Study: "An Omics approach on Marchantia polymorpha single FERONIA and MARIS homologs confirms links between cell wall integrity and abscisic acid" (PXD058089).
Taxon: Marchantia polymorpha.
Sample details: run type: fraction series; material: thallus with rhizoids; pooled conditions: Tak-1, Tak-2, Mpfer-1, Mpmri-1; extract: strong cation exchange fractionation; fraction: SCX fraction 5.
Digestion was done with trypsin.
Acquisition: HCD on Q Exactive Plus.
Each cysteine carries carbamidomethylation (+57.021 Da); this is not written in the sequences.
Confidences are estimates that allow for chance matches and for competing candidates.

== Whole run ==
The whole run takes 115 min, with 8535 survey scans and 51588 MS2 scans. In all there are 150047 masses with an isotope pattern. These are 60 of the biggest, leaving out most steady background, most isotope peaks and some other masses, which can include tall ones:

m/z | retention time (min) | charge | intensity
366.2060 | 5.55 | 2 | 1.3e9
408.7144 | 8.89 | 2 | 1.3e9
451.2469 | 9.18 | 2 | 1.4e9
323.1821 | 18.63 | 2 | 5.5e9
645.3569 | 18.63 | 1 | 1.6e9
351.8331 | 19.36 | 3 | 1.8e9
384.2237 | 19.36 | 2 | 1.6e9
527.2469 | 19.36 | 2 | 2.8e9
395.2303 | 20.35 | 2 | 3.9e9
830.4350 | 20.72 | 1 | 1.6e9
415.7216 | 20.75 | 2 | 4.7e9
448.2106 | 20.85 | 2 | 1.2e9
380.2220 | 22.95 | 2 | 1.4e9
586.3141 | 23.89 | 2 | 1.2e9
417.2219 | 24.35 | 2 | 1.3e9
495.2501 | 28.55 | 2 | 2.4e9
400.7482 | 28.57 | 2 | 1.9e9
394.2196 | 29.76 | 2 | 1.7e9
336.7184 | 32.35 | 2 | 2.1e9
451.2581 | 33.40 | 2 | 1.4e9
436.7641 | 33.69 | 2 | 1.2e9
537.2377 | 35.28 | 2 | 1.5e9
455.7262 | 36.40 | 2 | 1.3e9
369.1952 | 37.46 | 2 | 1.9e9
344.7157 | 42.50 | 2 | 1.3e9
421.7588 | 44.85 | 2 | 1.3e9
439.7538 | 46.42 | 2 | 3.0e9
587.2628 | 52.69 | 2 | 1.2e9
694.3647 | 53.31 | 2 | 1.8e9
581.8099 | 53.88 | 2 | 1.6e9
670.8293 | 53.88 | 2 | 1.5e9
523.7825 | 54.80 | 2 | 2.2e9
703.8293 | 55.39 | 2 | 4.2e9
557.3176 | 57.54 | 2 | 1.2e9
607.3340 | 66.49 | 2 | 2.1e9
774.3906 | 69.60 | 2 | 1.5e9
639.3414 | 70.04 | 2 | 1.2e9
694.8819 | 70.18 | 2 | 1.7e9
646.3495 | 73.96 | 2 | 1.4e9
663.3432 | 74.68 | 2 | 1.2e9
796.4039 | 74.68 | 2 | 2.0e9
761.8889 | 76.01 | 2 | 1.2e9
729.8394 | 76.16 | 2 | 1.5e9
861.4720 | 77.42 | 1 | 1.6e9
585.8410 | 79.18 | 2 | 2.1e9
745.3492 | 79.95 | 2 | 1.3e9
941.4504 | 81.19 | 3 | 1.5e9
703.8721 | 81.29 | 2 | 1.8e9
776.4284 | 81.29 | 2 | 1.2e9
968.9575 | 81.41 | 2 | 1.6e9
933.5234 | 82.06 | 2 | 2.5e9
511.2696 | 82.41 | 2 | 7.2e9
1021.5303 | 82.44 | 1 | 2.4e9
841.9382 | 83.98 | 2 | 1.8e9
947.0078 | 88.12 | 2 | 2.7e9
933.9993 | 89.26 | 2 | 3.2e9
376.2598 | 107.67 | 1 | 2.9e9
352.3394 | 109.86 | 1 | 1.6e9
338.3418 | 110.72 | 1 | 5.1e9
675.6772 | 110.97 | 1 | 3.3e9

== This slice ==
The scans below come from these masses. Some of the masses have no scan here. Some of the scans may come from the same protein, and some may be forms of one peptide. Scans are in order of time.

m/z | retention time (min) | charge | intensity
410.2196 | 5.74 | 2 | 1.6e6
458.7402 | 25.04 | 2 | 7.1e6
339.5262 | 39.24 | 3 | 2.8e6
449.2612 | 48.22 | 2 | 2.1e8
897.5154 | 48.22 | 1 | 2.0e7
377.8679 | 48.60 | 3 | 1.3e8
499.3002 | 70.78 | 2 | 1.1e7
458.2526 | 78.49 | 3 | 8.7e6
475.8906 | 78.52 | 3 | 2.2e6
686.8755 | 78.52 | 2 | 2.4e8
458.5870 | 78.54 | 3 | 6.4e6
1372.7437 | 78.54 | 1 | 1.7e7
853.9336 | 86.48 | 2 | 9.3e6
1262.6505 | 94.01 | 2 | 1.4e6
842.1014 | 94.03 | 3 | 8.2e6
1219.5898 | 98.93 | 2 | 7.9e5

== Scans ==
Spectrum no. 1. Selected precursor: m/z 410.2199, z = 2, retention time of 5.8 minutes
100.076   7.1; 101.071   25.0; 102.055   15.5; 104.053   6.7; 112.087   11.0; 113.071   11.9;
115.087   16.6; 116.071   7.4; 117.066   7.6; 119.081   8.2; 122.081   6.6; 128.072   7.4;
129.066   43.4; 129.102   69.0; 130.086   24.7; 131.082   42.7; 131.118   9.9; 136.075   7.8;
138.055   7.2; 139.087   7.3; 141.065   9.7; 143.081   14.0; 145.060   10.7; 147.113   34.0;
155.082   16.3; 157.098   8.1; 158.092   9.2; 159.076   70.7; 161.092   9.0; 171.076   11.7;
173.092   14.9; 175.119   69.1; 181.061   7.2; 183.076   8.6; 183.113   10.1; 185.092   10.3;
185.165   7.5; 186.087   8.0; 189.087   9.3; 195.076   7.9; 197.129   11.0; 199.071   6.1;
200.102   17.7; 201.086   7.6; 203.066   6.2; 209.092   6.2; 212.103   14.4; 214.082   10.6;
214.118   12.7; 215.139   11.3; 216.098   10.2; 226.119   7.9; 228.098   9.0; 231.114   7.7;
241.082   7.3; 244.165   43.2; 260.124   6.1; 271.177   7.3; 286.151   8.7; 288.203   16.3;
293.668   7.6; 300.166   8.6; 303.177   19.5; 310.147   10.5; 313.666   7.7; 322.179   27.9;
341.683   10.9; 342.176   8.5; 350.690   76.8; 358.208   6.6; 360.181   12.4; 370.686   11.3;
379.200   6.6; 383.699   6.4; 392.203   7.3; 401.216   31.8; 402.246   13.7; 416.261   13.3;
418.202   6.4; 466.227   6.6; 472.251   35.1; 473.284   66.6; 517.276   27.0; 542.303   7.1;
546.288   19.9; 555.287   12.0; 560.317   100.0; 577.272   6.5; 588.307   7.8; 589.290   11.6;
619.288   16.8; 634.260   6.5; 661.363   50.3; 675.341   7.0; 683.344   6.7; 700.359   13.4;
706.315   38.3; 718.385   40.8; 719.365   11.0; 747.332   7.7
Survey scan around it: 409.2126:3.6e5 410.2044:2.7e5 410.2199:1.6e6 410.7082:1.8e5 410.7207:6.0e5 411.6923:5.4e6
Assignment: TATKDAGR
Estimated confidence: highly likely
Source protein: Uncharacterized protein (AXG93_1409s1230, A0A176WKT2)
Marked peaks:
m/z 175.12: y(1)
m/z 303.18: y(3)
m/z 418.20: y(4)
m/z 718.39: y(7)
m/z 173.09: b(2)
m/z 158.09: y(1)-17
m/z 286.15: y(3)-17
m/z 350.69: y(7)-18^2+
m/z 155.08: b(2)-18
m/z 401.22: parent-18^2+
m/z 112.09: imm R-17

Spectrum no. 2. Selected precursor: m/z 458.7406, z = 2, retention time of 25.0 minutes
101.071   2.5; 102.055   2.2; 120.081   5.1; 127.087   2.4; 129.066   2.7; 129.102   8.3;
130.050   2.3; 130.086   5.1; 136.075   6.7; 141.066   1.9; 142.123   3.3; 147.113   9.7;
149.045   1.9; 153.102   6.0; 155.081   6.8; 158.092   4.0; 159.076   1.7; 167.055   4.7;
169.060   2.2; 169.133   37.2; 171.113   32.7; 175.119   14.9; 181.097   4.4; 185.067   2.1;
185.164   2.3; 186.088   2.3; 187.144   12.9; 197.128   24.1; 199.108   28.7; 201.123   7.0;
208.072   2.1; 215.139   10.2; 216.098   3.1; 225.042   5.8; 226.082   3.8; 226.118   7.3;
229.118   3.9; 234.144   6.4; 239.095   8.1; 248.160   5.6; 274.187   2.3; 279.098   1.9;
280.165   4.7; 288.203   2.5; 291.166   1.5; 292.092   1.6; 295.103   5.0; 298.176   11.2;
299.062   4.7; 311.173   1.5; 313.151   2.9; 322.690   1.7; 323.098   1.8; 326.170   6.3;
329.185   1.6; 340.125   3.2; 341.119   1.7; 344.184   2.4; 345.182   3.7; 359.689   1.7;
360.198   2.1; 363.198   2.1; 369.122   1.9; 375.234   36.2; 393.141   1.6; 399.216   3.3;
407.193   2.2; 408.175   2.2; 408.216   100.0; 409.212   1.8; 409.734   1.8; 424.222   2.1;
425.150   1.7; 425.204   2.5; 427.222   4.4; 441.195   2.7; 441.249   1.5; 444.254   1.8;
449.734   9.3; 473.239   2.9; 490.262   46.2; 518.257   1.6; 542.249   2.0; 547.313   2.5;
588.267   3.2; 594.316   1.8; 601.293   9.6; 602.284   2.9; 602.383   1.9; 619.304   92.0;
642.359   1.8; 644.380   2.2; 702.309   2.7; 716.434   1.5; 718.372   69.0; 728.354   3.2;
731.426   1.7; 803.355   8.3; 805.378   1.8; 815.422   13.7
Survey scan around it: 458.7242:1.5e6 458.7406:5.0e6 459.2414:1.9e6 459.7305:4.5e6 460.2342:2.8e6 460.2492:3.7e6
Assignment: TPVEN[+0.9840]SLR
Estimated confidence: almost certain
Source protein: Uncharacterized protein (AXG93_1409s1230, A0A176WKT2)
Marked peaks:
m/z 175.12: y(1)
m/z 288.20: y(2)
m/z 375.23: y(3)
m/z 490.26: y(4)
m/z 619.30: y(5)
m/z 718.37: y(6)
m/z 359.69: y(6)^2+
m/z 815.42: y(7)
m/z 408.22: y(7)^2+
m/z 199.11: b(2)
m/z 298.18: b(3)
m/z 427.22: b(4)
m/z 542.25: b(5)
m/z 158.09: y(1)-17
m/z 473.24: y(4)-17
m/z 601.29: y(5)-18
m/z 181.10: b(2)-18
m/z 280.17: b(3)-18
m/z 409.21: b(4)-18
m/z 171.11: a(2)
m/z 449.73: parent-18^2+
m/z 169.13: internal PV-28
m/z 197.13: internal PV
m/z 201.12: internal SL
m/z 229.12: internal VE
m/z 326.17: internal PVE
m/z 441.20: internal PVEN[+0.9840]
m/z 102.06: imm E

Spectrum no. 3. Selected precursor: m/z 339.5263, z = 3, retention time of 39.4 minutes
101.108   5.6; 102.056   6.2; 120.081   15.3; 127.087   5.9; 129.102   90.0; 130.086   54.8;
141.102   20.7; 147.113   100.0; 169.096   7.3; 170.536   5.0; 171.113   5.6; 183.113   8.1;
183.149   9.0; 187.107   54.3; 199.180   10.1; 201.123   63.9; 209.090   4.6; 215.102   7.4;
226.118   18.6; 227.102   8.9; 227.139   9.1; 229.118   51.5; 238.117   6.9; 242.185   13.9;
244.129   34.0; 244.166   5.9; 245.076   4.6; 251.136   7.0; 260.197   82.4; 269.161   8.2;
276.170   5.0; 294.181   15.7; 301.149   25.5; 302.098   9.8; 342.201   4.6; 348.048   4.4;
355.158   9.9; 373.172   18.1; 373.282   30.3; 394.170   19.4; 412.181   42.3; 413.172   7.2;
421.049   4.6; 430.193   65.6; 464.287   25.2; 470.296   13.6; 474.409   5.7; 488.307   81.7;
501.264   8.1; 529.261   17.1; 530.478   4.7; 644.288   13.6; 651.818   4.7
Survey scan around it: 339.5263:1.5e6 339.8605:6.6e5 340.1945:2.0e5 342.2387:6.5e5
Assignment: KDEGVDLLK
Estimated confidence: almost certain
Source protein: Uncharacterized protein (AXG93_1409s1230, A0A176WKT2)
Marked peaks:
m/z 147.11: y(1)
m/z 260.20: y(2)
m/z 373.28: y(3)
m/z 488.31: y(4)
m/z 244.13: b(2)
m/z 373.17: b(3)
m/z 430.19: b(4)
m/z 529.26: b(5)
m/z 644.29: b(6)
m/z 129.10: y(1)-18
m/z 130.09: y(1)-17
m/z 242.19: y(2)-18
m/z 470.30: y(4)-18
m/z 226.12: b(2)-18
m/z 227.10: b(2)-17
m/z 355.16: b(3)-18
m/z 412.18: b(4)-18
m/z 101.11: a(1)
m/z 501.26: a(5)
m/z 187.11: internal VD-28
m/z 201.12: internal DL-28
m/z 215.10: internal VD
m/z 229.12: internal DL
m/z 245.08: internal DE
m/z 302.10: internal DEG
m/z 342.20: internal DLL
m/z 102.06: imm E

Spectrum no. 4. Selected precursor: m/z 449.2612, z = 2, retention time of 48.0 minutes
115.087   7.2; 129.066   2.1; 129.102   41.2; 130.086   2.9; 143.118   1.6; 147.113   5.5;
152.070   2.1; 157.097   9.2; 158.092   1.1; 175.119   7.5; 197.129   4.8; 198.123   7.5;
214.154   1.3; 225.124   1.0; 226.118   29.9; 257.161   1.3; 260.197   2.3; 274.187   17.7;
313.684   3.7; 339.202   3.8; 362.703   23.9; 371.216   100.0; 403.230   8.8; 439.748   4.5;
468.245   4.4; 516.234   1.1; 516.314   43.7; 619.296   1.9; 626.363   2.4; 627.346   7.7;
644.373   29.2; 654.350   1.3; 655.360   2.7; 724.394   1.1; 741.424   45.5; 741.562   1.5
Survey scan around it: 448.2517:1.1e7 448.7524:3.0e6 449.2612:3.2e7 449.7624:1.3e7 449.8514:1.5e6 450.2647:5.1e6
Assignment: GVPQIEVR
Estimated confidence: almost certain
Source protein: Uncharacterized protein (AXG93_1409s1230, A0A176WKT2)
Marked peaks:
m/z 175.12: y(1)
m/z 274.19: y(2)
m/z 403.23: y(3)
m/z 516.31: y(4)
m/z 644.37: y(5)
m/z 741.42: y(6)
m/z 371.22: y(6)^2+
m/z 157.10: b(2)
m/z 158.09: y(1)-17
m/z 257.16: y(2)-17
m/z 626.36: y(5)-18
m/z 627.35: y(5)-17
m/z 313.68: y(5)-18^2+
m/z 724.39: y(6)-17
m/z 362.70: y(6)-17^2+
m/z 129.10: a(2)
m/z 197.13: internal VP
m/z 198.12: internal PQ-28
m/z 226.12: internal PQ
m/z 339.20: internal PQI
m/z 468.25: internal PQIE

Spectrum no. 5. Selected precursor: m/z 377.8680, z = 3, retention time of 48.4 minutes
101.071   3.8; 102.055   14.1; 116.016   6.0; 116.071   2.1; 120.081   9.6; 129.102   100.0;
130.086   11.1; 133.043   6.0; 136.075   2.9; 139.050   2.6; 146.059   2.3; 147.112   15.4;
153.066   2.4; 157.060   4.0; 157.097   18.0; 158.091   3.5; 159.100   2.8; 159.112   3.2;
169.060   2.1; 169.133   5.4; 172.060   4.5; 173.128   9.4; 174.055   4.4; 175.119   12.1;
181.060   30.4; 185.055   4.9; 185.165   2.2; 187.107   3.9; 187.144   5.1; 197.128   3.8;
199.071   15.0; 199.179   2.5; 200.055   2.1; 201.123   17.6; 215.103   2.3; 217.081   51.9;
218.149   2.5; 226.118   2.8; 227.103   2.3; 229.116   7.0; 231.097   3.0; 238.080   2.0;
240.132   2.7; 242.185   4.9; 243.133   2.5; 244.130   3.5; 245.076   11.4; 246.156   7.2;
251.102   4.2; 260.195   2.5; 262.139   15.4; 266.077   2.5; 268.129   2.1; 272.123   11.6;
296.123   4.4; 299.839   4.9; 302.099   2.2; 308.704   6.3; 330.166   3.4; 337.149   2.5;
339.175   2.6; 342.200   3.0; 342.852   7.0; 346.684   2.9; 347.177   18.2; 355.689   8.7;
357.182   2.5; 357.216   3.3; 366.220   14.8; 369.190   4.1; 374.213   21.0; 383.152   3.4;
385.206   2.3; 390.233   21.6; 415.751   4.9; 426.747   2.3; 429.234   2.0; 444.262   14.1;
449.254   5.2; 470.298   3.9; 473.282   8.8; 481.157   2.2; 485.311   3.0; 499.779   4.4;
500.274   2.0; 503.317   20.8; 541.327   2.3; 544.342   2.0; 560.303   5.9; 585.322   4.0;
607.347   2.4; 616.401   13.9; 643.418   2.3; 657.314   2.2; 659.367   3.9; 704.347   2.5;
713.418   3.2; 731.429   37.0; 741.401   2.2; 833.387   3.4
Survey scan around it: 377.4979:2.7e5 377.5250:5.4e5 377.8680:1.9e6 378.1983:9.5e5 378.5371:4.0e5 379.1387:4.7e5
Assignment: DEGVDLLKDK
Estimated confidence: almost certain
Source protein: Uncharacterized protein (AXG93_1409s1230, A0A176WKT2)
Marked peaks:
m/z 147.11: y(1)
m/z 262.14: y(2)
m/z 390.23: y(3)
m/z 503.32: y(4)
m/z 616.40: y(5)
m/z 308.70: y(5)^2+
m/z 731.43: y(6)
m/z 366.22: y(6)^2+
m/z 415.75: y(7)^2+
m/z 444.26: y(8)^2+
m/z 245.08: b(2)
m/z 302.10: b(3)
m/z 129.10: y(1)-18
m/z 130.09: y(1)-17
m/z 244.13: y(2)-18
m/z 187.11: y(3)-17^2+
m/z 485.31: y(4)-18
m/z 713.42: y(6)-18
m/z 357.22: y(6)-18^2+
m/z 499.78: y(9)-18^2+
m/z 500.27: y(9)-17^2+
m/z 383.15: b(4)-18
m/z 217.08: a(2)
m/z 272.12: internal GVD
m/z 342.20: internal DLL
m/z 385.21: internal GVDL
m/z 470.30: internal DLLK
m/z 102.06: imm E

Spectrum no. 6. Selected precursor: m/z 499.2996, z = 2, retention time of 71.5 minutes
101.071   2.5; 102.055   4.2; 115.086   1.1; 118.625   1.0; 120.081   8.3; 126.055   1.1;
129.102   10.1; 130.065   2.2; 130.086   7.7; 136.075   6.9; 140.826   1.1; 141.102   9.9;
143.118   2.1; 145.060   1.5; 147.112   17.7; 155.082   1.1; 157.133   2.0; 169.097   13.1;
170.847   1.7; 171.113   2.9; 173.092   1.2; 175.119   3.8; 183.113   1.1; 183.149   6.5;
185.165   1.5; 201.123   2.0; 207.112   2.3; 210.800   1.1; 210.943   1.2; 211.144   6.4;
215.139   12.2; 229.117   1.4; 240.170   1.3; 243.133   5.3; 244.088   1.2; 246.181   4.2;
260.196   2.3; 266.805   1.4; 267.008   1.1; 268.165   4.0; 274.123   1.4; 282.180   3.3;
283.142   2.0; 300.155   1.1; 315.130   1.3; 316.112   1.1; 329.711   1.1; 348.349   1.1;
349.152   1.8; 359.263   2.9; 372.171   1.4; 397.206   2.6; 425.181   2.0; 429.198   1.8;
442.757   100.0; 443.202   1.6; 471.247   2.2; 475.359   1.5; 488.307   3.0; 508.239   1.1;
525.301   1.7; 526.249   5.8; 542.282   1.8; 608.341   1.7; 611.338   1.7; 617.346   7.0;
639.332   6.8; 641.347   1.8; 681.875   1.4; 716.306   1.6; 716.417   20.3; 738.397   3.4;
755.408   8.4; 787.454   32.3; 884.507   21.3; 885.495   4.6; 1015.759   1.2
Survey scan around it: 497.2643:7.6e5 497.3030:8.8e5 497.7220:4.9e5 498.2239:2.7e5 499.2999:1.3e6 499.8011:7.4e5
Assignment: IPAVQ[+0.9840]ELVK
Estimated confidence: almost certain
Source protein: Uncharacterized protein (AXG93_1409s1230, A0A176WKT2)
Marked peaks:
m/z 147.11: y(1)
m/z 246.18: y(2)
m/z 359.26: y(3)
m/z 488.31: y(4)
m/z 617.35: y(5)
m/z 716.42: y(6)
m/z 787.45: y(7)
m/z 884.51: y(8)
m/z 442.76: y(8)^2+
m/z 211.14: b(2)
m/z 282.18: b(3)
m/z 639.33: b(6)
m/z 129.10: y(1)-18
m/z 130.09: y(1)-17
m/z 183.15: a(2)
m/z 611.34: a(6)
m/z 141.10: internal PA-28
m/z 143.12: internal AV-28
m/z 169.10: internal PA
m/z 171.11: internal AV
m/z 201.12: internal VQ[+0.9840]-28
m/z 215.14: internal EL-28
m/z 229.12: internal VQ[+0.9840]
m/z 243.13: internal EL
m/z 268.17: internal PAV
m/z 300.16: internal AVQ[+0.9840]
m/z 397.21: internal PAVQ[+0.9840]
m/z 429.20: internal AVQ[+0.9840]E
m/z 471.25: internal VQ[+0.9840]EL
m/z 526.25: internal PAVQ[+0.9840]E
m/z 102.06: imm E

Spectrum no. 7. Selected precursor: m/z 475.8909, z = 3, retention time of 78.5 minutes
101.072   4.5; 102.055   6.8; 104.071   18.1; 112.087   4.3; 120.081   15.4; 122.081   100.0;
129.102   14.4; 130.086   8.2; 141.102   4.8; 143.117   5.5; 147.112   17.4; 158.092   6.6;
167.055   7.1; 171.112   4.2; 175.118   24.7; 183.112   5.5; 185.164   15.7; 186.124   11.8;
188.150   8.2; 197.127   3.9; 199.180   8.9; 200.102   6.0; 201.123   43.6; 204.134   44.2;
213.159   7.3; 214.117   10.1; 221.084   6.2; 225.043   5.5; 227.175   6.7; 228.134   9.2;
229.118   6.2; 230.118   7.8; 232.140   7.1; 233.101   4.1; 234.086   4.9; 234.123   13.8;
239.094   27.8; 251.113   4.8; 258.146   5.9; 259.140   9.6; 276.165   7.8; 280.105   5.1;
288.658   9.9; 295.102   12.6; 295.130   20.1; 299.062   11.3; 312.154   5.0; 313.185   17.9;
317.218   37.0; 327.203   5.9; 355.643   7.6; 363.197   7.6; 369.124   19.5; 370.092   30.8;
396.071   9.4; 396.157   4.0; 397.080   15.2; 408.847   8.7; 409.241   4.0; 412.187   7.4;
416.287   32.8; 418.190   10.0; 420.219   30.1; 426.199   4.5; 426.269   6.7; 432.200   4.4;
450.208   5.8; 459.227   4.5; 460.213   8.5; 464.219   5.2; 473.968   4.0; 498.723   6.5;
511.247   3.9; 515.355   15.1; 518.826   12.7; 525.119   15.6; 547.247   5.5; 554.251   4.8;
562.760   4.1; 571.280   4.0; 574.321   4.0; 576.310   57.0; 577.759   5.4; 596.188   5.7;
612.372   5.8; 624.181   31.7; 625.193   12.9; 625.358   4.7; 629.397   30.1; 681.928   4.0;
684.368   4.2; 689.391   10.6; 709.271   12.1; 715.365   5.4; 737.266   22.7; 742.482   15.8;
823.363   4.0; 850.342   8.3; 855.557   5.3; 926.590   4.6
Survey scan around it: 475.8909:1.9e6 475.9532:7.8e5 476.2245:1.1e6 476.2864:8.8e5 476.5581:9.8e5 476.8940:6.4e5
Assignment: DLNEVILVGGSTR, carrying an iron(III) ion in place of three protons (+52.911 Da) at an undetermined site
Estimated confidence: highly likely
Source protein: Uncharacterized protein (AXG93_1409s1230, A0A176WKT2)
Marked peaks:
m/z 175.12: y(1)
m/z 276.17: y(2)
m/z 363.20: y(3)
m/z 420.22: y(4)
m/z 576.31: y(6)
m/z 288.66: y(6)^2+
m/z 689.39: y(7)
m/z 396.07: b(3)
m/z 525.12: b(4)
m/z 624.18: b(5)
m/z 737.27: b(6)
m/z 850.34: b(7)
m/z 158.09: y(1)-17
m/z 259.14: y(2)-17
m/z 459.23: y(5)-18
m/z 460.21: y(5)-17
m/z 230.12: y(5)-18^2+
m/z 596.19: a(5)
m/z 709.27: a(6)
m/z 214.12: internal VGG
m/z 327.20: internal LVGG
m/z 102.06: imm E
m/z 112.09: imm R-17

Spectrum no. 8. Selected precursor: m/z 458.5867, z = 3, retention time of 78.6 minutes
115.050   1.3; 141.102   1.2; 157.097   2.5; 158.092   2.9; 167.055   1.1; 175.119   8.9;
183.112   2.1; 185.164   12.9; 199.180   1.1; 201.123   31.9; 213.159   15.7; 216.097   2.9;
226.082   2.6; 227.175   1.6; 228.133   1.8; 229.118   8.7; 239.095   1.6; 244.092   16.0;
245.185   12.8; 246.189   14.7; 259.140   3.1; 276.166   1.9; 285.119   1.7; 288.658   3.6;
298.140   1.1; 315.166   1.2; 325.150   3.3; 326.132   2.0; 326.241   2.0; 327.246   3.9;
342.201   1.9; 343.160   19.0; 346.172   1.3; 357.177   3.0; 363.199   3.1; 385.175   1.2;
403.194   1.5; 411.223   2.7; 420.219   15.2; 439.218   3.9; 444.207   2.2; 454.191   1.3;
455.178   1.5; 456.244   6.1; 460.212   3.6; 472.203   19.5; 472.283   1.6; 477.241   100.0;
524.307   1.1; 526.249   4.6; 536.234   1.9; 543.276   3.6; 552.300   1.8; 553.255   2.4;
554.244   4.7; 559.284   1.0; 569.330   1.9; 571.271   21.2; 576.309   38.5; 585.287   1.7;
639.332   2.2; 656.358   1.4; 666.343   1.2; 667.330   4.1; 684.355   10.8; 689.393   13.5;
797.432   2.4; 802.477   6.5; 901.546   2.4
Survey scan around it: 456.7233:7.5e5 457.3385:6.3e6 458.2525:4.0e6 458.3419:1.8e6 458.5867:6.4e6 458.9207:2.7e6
Assignment: DLNEVILVGGSTR at M+1
Estimated confidence: almost certain
Source protein: Uncharacterized protein (AXG93_1409s1230, A0A176WKT2)
Marked peaks:
m/z 175.12: y(1)
m/z 276.17: y(2)
m/z 363.20: y(3)
m/z 420.22: y(4)
m/z 477.24: y(5)
m/z 576.31: y(6)
m/z 288.66: y(6)^2+
m/z 689.39: y(7)
m/z 802.48: y(8)
m/z 901.55: y(9)
m/z 229.12: b(2)
m/z 343.16: b(3)
m/z 472.20: b(4)
m/z 571.27: b(5)
m/z 684.36: b(6)
m/z 797.43: b(7)
m/z 158.09: y(1)-17
m/z 259.14: y(2)-17
m/z 346.17: y(3)-17
m/z 403.19: y(4)-17
m/z 460.21: y(5)-17
m/z 559.28: y(6)-17
m/z 325.15: b(3)-18
m/z 326.13: b(3)-17
m/z 454.19: b(4)-18
m/z 455.18: b(4)-17
m/z 553.26: b(5)-18
m/z 554.24: b(5)-17
m/z 666.34: b(6)-18
m/z 667.33: b(6)-17
m/z 201.12: a(2)
m/z 315.17: a(3)
m/z 444.21: a(4)
m/z 543.28: a(5)
m/z 656.36: a(6)
m/z 115.05: internal GG
m/z 157.10: internal VG
m/z 185.16: internal VI-28
m/z 199.18: internal IL-28
m/z 213.16: internal VI
m/z 216.10: internal NE-28
m/z 226.08: internal NE-18
m/z 227.18: internal IL
m/z 228.13: internal LN
m/z 244.09: internal NE
m/z 326.24: internal VIL
m/z 342.20: internal EVI
m/z 357.18: internal LNE
m/z 456.24: internal LNEV

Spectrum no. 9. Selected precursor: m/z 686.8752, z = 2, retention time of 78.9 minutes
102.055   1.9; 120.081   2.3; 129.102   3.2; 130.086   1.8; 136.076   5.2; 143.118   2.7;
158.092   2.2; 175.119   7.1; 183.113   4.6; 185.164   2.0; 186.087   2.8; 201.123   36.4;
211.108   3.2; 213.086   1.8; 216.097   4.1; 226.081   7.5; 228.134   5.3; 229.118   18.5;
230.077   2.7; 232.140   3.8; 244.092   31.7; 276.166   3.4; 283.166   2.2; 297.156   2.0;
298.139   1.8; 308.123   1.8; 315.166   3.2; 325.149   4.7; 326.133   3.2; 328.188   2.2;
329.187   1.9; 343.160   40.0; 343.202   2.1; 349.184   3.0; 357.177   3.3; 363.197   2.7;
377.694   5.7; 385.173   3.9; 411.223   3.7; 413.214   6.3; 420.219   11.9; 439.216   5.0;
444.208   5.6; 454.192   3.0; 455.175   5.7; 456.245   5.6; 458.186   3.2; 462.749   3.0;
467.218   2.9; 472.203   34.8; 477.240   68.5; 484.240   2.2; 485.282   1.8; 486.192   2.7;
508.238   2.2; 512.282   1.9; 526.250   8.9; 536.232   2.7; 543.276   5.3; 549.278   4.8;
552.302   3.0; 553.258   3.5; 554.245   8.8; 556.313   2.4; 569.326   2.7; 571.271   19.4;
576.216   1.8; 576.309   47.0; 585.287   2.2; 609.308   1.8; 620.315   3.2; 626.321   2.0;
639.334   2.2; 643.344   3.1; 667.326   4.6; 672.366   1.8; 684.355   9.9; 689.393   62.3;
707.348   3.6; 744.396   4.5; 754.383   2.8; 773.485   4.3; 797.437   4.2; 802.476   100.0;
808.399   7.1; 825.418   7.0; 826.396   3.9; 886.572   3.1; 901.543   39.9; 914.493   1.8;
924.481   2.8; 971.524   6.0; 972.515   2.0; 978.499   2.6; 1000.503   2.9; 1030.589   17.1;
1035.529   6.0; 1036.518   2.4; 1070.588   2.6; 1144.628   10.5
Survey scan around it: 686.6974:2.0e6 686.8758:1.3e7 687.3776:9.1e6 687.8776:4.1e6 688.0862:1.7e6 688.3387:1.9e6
Relative to scan 7, the neutral mass is about 52.92 Da lighter. Recurring here: scan 7's y(1), y(2), y(3), y(4), y(6) and y(7). Shifted by that mass: that scan's b(3) to 343.16, b(4) to 472.20, b(5) to 571.27, b(6) to 684.36, b(7) to 797.44.
Assignment: DLNEVILVGGSTR
Estimated confidence: almost certain
Source protein: Uncharacterized protein (AXG93_1409s1230, A0A176WKT2)
Marked peaks:
m/z 175.12: y(1)
m/z 276.17: y(2)
m/z 363.20: y(3)
m/z 420.22: y(4)
m/z 477.24: y(5)
m/z 576.31: y(6)
m/z 689.39: y(7)
m/z 802.48: y(8)
m/z 901.54: y(9)
m/z 1030.59: y(10)
m/z 1144.63: y(11)
m/z 229.12: b(2)
m/z 343.16: b(3)
m/z 472.20: b(4)
m/z 571.27: b(5)
m/z 684.36: b(6)
m/z 797.44: b(7)
m/z 158.09: y(1)-17
m/z 672.37: y(7)-17
m/z 211.11: b(2)-18
m/z 325.15: b(3)-18
m/z 326.13: b(3)-17
m/z 454.19: b(4)-18
m/z 455.18: b(4)-17
m/z 553.26: b(5)-18
m/z 554.25: b(5)-17
m/z 667.33: b(6)-17
m/z 201.12: a(2)
m/z 315.17: a(3)
m/z 444.21: a(4)
m/z 543.28: a(5)
m/z 216.10: internal NE-28
m/z 226.08: internal NE-18
m/z 228.13: internal LN
m/z 244.09: internal NE
m/z 357.18: internal LNE
m/z 456.25: internal LNEV
m/z 102.06: imm E

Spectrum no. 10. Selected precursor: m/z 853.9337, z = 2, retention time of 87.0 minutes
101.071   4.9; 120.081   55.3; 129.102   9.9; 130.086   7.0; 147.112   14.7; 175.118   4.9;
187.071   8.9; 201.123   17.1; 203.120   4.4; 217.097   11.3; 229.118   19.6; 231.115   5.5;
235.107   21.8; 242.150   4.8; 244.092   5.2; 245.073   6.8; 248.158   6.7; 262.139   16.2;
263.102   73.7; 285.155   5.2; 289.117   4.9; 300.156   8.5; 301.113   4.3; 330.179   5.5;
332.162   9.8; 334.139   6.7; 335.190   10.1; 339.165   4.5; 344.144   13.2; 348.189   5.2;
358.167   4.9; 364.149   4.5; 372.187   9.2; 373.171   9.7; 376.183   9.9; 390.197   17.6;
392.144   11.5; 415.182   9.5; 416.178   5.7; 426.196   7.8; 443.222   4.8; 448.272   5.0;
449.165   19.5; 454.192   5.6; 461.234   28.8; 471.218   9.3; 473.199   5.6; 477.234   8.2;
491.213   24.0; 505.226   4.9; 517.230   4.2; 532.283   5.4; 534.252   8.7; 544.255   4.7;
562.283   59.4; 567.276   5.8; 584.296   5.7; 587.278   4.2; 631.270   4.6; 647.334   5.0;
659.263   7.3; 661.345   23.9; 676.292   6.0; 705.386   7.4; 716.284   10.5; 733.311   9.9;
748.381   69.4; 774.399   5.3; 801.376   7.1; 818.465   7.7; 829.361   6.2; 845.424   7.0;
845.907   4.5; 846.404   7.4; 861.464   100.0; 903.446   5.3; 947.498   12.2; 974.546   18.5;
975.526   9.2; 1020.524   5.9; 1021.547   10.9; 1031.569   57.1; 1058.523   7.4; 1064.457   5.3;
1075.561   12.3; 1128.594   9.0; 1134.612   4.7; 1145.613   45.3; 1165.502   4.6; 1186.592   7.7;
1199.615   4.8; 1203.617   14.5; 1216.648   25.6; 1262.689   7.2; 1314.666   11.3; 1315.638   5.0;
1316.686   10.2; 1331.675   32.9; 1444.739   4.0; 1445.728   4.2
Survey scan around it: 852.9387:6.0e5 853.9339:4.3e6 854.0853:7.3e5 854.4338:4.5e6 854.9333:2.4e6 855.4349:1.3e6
Assignment: FDIDANGILSVTAQDK
Estimated confidence: almost certain
Source protein: Uncharacterized protein (AXG93_1409s1230, A0A176WKT2)
Marked peaks:
m/z 147.11: y(1)
m/z 262.14: y(2)
m/z 390.20: y(3)
m/z 461.23: y(4)
m/z 562.28: y(5)
m/z 661.35: y(6)
m/z 748.38: y(7)
m/z 861.46: y(8)
m/z 974.55: y(9)
m/z 1031.57: y(10)
m/z 1145.61: y(11)
m/z 1216.65: y(12)
m/z 1331.68: y(13)
m/z 263.10: b(2)
m/z 376.18: b(3)
m/z 491.21: b(4)
m/z 676.29: b(6)
m/z 733.31: b(7)
m/z 846.40: b(8)
m/z 1445.73: b(14)
m/z 129.10: y(1)-18
m/z 130.09: y(1)-17
m/z 372.19: y(3)-18
m/z 373.17: y(3)-17
m/z 443.22: y(4)-18
m/z 1128.59: y(11)-17
m/z 1199.62: y(12)-17
m/z 473.20: b(4)-18
m/z 659.26: b(6)-17
m/z 716.28: b(7)-17
m/z 235.11: a(2)
m/z 348.19: a(3)
m/z 845.42: parent-17^2+
m/z 187.07: internal DA
m/z 201.12: internal LS
m/z 229.12: internal DI
m/z 244.09: internal QD
m/z 285.16: internal NGI
m/z 300.16: internal IDA
m/z 301.11: internal DAN
m/z 344.14: internal DID
m/z 415.18: internal DIDA
m/z 416.18: internal TAQD
m/z 101.07: imm Q
m/z 120.08: imm F

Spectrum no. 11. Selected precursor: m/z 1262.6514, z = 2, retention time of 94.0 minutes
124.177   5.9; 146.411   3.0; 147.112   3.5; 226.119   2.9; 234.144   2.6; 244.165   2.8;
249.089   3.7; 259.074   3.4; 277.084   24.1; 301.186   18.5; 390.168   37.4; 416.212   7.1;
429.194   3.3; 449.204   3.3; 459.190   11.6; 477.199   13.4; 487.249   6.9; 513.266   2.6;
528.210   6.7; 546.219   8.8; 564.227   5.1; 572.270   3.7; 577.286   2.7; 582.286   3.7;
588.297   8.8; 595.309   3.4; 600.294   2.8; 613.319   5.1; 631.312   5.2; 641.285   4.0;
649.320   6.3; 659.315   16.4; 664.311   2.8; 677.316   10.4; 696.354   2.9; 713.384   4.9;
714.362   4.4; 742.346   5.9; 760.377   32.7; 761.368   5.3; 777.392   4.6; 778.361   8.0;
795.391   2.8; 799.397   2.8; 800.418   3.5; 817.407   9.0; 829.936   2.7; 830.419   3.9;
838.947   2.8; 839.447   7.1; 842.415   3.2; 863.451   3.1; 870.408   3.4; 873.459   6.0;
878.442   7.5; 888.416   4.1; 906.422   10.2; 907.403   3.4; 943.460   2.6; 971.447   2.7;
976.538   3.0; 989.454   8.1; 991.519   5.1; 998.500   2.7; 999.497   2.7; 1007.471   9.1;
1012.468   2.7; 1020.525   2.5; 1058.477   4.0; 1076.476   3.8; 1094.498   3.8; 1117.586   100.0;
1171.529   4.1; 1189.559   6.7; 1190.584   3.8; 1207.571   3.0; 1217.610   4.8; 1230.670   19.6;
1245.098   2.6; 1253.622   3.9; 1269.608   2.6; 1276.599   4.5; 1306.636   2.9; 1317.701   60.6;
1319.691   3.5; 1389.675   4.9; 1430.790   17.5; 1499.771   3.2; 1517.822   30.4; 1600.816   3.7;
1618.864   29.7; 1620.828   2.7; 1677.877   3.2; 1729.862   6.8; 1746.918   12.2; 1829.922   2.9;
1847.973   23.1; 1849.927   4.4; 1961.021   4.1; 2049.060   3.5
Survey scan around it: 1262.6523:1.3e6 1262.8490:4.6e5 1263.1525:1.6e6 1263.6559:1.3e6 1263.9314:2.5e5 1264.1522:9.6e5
Assignment: M[+15.9949]ELSSLTQTSISLPFITATADGPK
Estimated confidence: almost certain
Source protein: Uncharacterized protein (AXG93_1409s1230, A0A176WKT2)
Marked peaks:
m/z 147.11: y(1)
m/z 244.17: y(2)
m/z 301.19: y(3)
m/z 416.21: y(4)
m/z 487.25: y(5)
m/z 588.30: y(6)
m/z 760.38: y(8)
m/z 873.46: y(9)
m/z 1020.53: y(10)
m/z 1117.59: y(11)
m/z 1230.67: y(12)
m/z 1317.70: y(13)
m/z 1430.79: y(14)
m/z 1517.82: y(15)
m/z 1618.86: y(16)
m/z 1746.92: y(17)
m/z 1847.97: y(18)
m/z 277.08: b(2)
m/z 390.17: b(3)
m/z 477.20: b(4)
m/z 564.23: b(5)
m/z 677.32: b(6)
m/z 778.36: b(7)
m/z 906.42: b(8)
m/z 1007.47: b(9)
m/z 1094.50: b(10)
m/z 1207.57: b(11)
m/z 259.07: b(2)-18
m/z 459.19: b(4)-18
m/z 546.22: b(5)-18
m/z 613.32: b(6)-64
m/z 714.36: b(7)-64
m/z 888.42: b(8)-18
m/z 989.45: b(9)-18
m/z 1276.60: b(12)-18
m/z 1389.68: b(13)-18
m/z 249.09: a(2)
m/z 449.20: a(4)
m/z 649.32: a(6)

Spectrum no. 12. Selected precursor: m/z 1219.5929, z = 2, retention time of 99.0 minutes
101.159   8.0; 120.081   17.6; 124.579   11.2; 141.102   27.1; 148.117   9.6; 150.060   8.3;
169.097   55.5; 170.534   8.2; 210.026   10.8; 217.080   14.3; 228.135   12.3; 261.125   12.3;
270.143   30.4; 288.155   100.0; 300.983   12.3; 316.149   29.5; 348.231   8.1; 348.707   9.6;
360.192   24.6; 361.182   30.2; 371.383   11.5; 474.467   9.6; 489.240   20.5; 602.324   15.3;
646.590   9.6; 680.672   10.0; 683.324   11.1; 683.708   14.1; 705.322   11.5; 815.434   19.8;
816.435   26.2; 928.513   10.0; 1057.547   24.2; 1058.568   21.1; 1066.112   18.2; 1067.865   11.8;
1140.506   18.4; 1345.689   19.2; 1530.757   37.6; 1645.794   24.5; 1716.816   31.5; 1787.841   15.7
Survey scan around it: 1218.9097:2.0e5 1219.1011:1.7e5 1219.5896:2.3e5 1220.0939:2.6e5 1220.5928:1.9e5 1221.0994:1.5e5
Assignment: not identified

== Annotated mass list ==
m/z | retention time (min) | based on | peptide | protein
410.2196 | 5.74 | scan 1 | TATKDAGR | Uncharacterized protein (A0A176WKT2)
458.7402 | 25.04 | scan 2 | TPVEN[+0.9840]SLR | Uncharacterized protein (A0A176WKT2)
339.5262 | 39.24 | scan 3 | KDEGVDLLK | Uncharacterized protein (A0A176WKT2)
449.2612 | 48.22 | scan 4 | GVPQIEVR | Uncharacterized protein (A0A176WKT2)
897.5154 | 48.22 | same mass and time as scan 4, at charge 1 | GVPQIEVR | Uncharacterized protein (A0A176WKT2)
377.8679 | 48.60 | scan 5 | DEGVDLLKDK | Uncharacterized protein (A0A176WKT2)
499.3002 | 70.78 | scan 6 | IPAVQ[+0.9840]ELVK | Uncharacterized protein (A0A176WKT2)
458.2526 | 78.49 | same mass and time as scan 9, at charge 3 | DLNEVILVGGSTR | Uncharacterized protein (A0A176WKT2)
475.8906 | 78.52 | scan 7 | DLNEVILVGGSTR + an iron(III) ion in place of three protons (+52.911 Da) (site open) | Uncharacterized protein (A0A176WKT2)
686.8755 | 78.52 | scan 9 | DLNEVILVGGSTR | Uncharacterized protein (A0A176WKT2)
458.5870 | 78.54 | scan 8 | DLNEVILVGGSTR at M+1 | Uncharacterized protein (A0A176WKT2)
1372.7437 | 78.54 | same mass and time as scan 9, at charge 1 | DLNEVILVGGSTR | Uncharacterized protein (A0A176WKT2)
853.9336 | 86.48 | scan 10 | FDIDANGILSVTAQDK | Uncharacterized protein (A0A176WKT2)
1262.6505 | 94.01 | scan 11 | M[+15.9949]ELSSLTQTSISLPFITATADGPK | Uncharacterized protein (A0A176WKT2)
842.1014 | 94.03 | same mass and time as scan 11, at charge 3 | M[+15.9949]ELSSLTQTSISLPFITATADGPK | Uncharacterized protein (A0A176WKT2)
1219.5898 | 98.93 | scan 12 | no label | -

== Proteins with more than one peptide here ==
- Scans 1, 2, 3, 4, 5, 6, 7, 8, 9, 10 and 11: 9 peptides of Uncharacterized protein (AXG93_1409s1230, A0A176WKT2). These scans cover residues 227-234, 316-326, 341-364, 388-395, 403-424 and 538-561 of its 711 residues.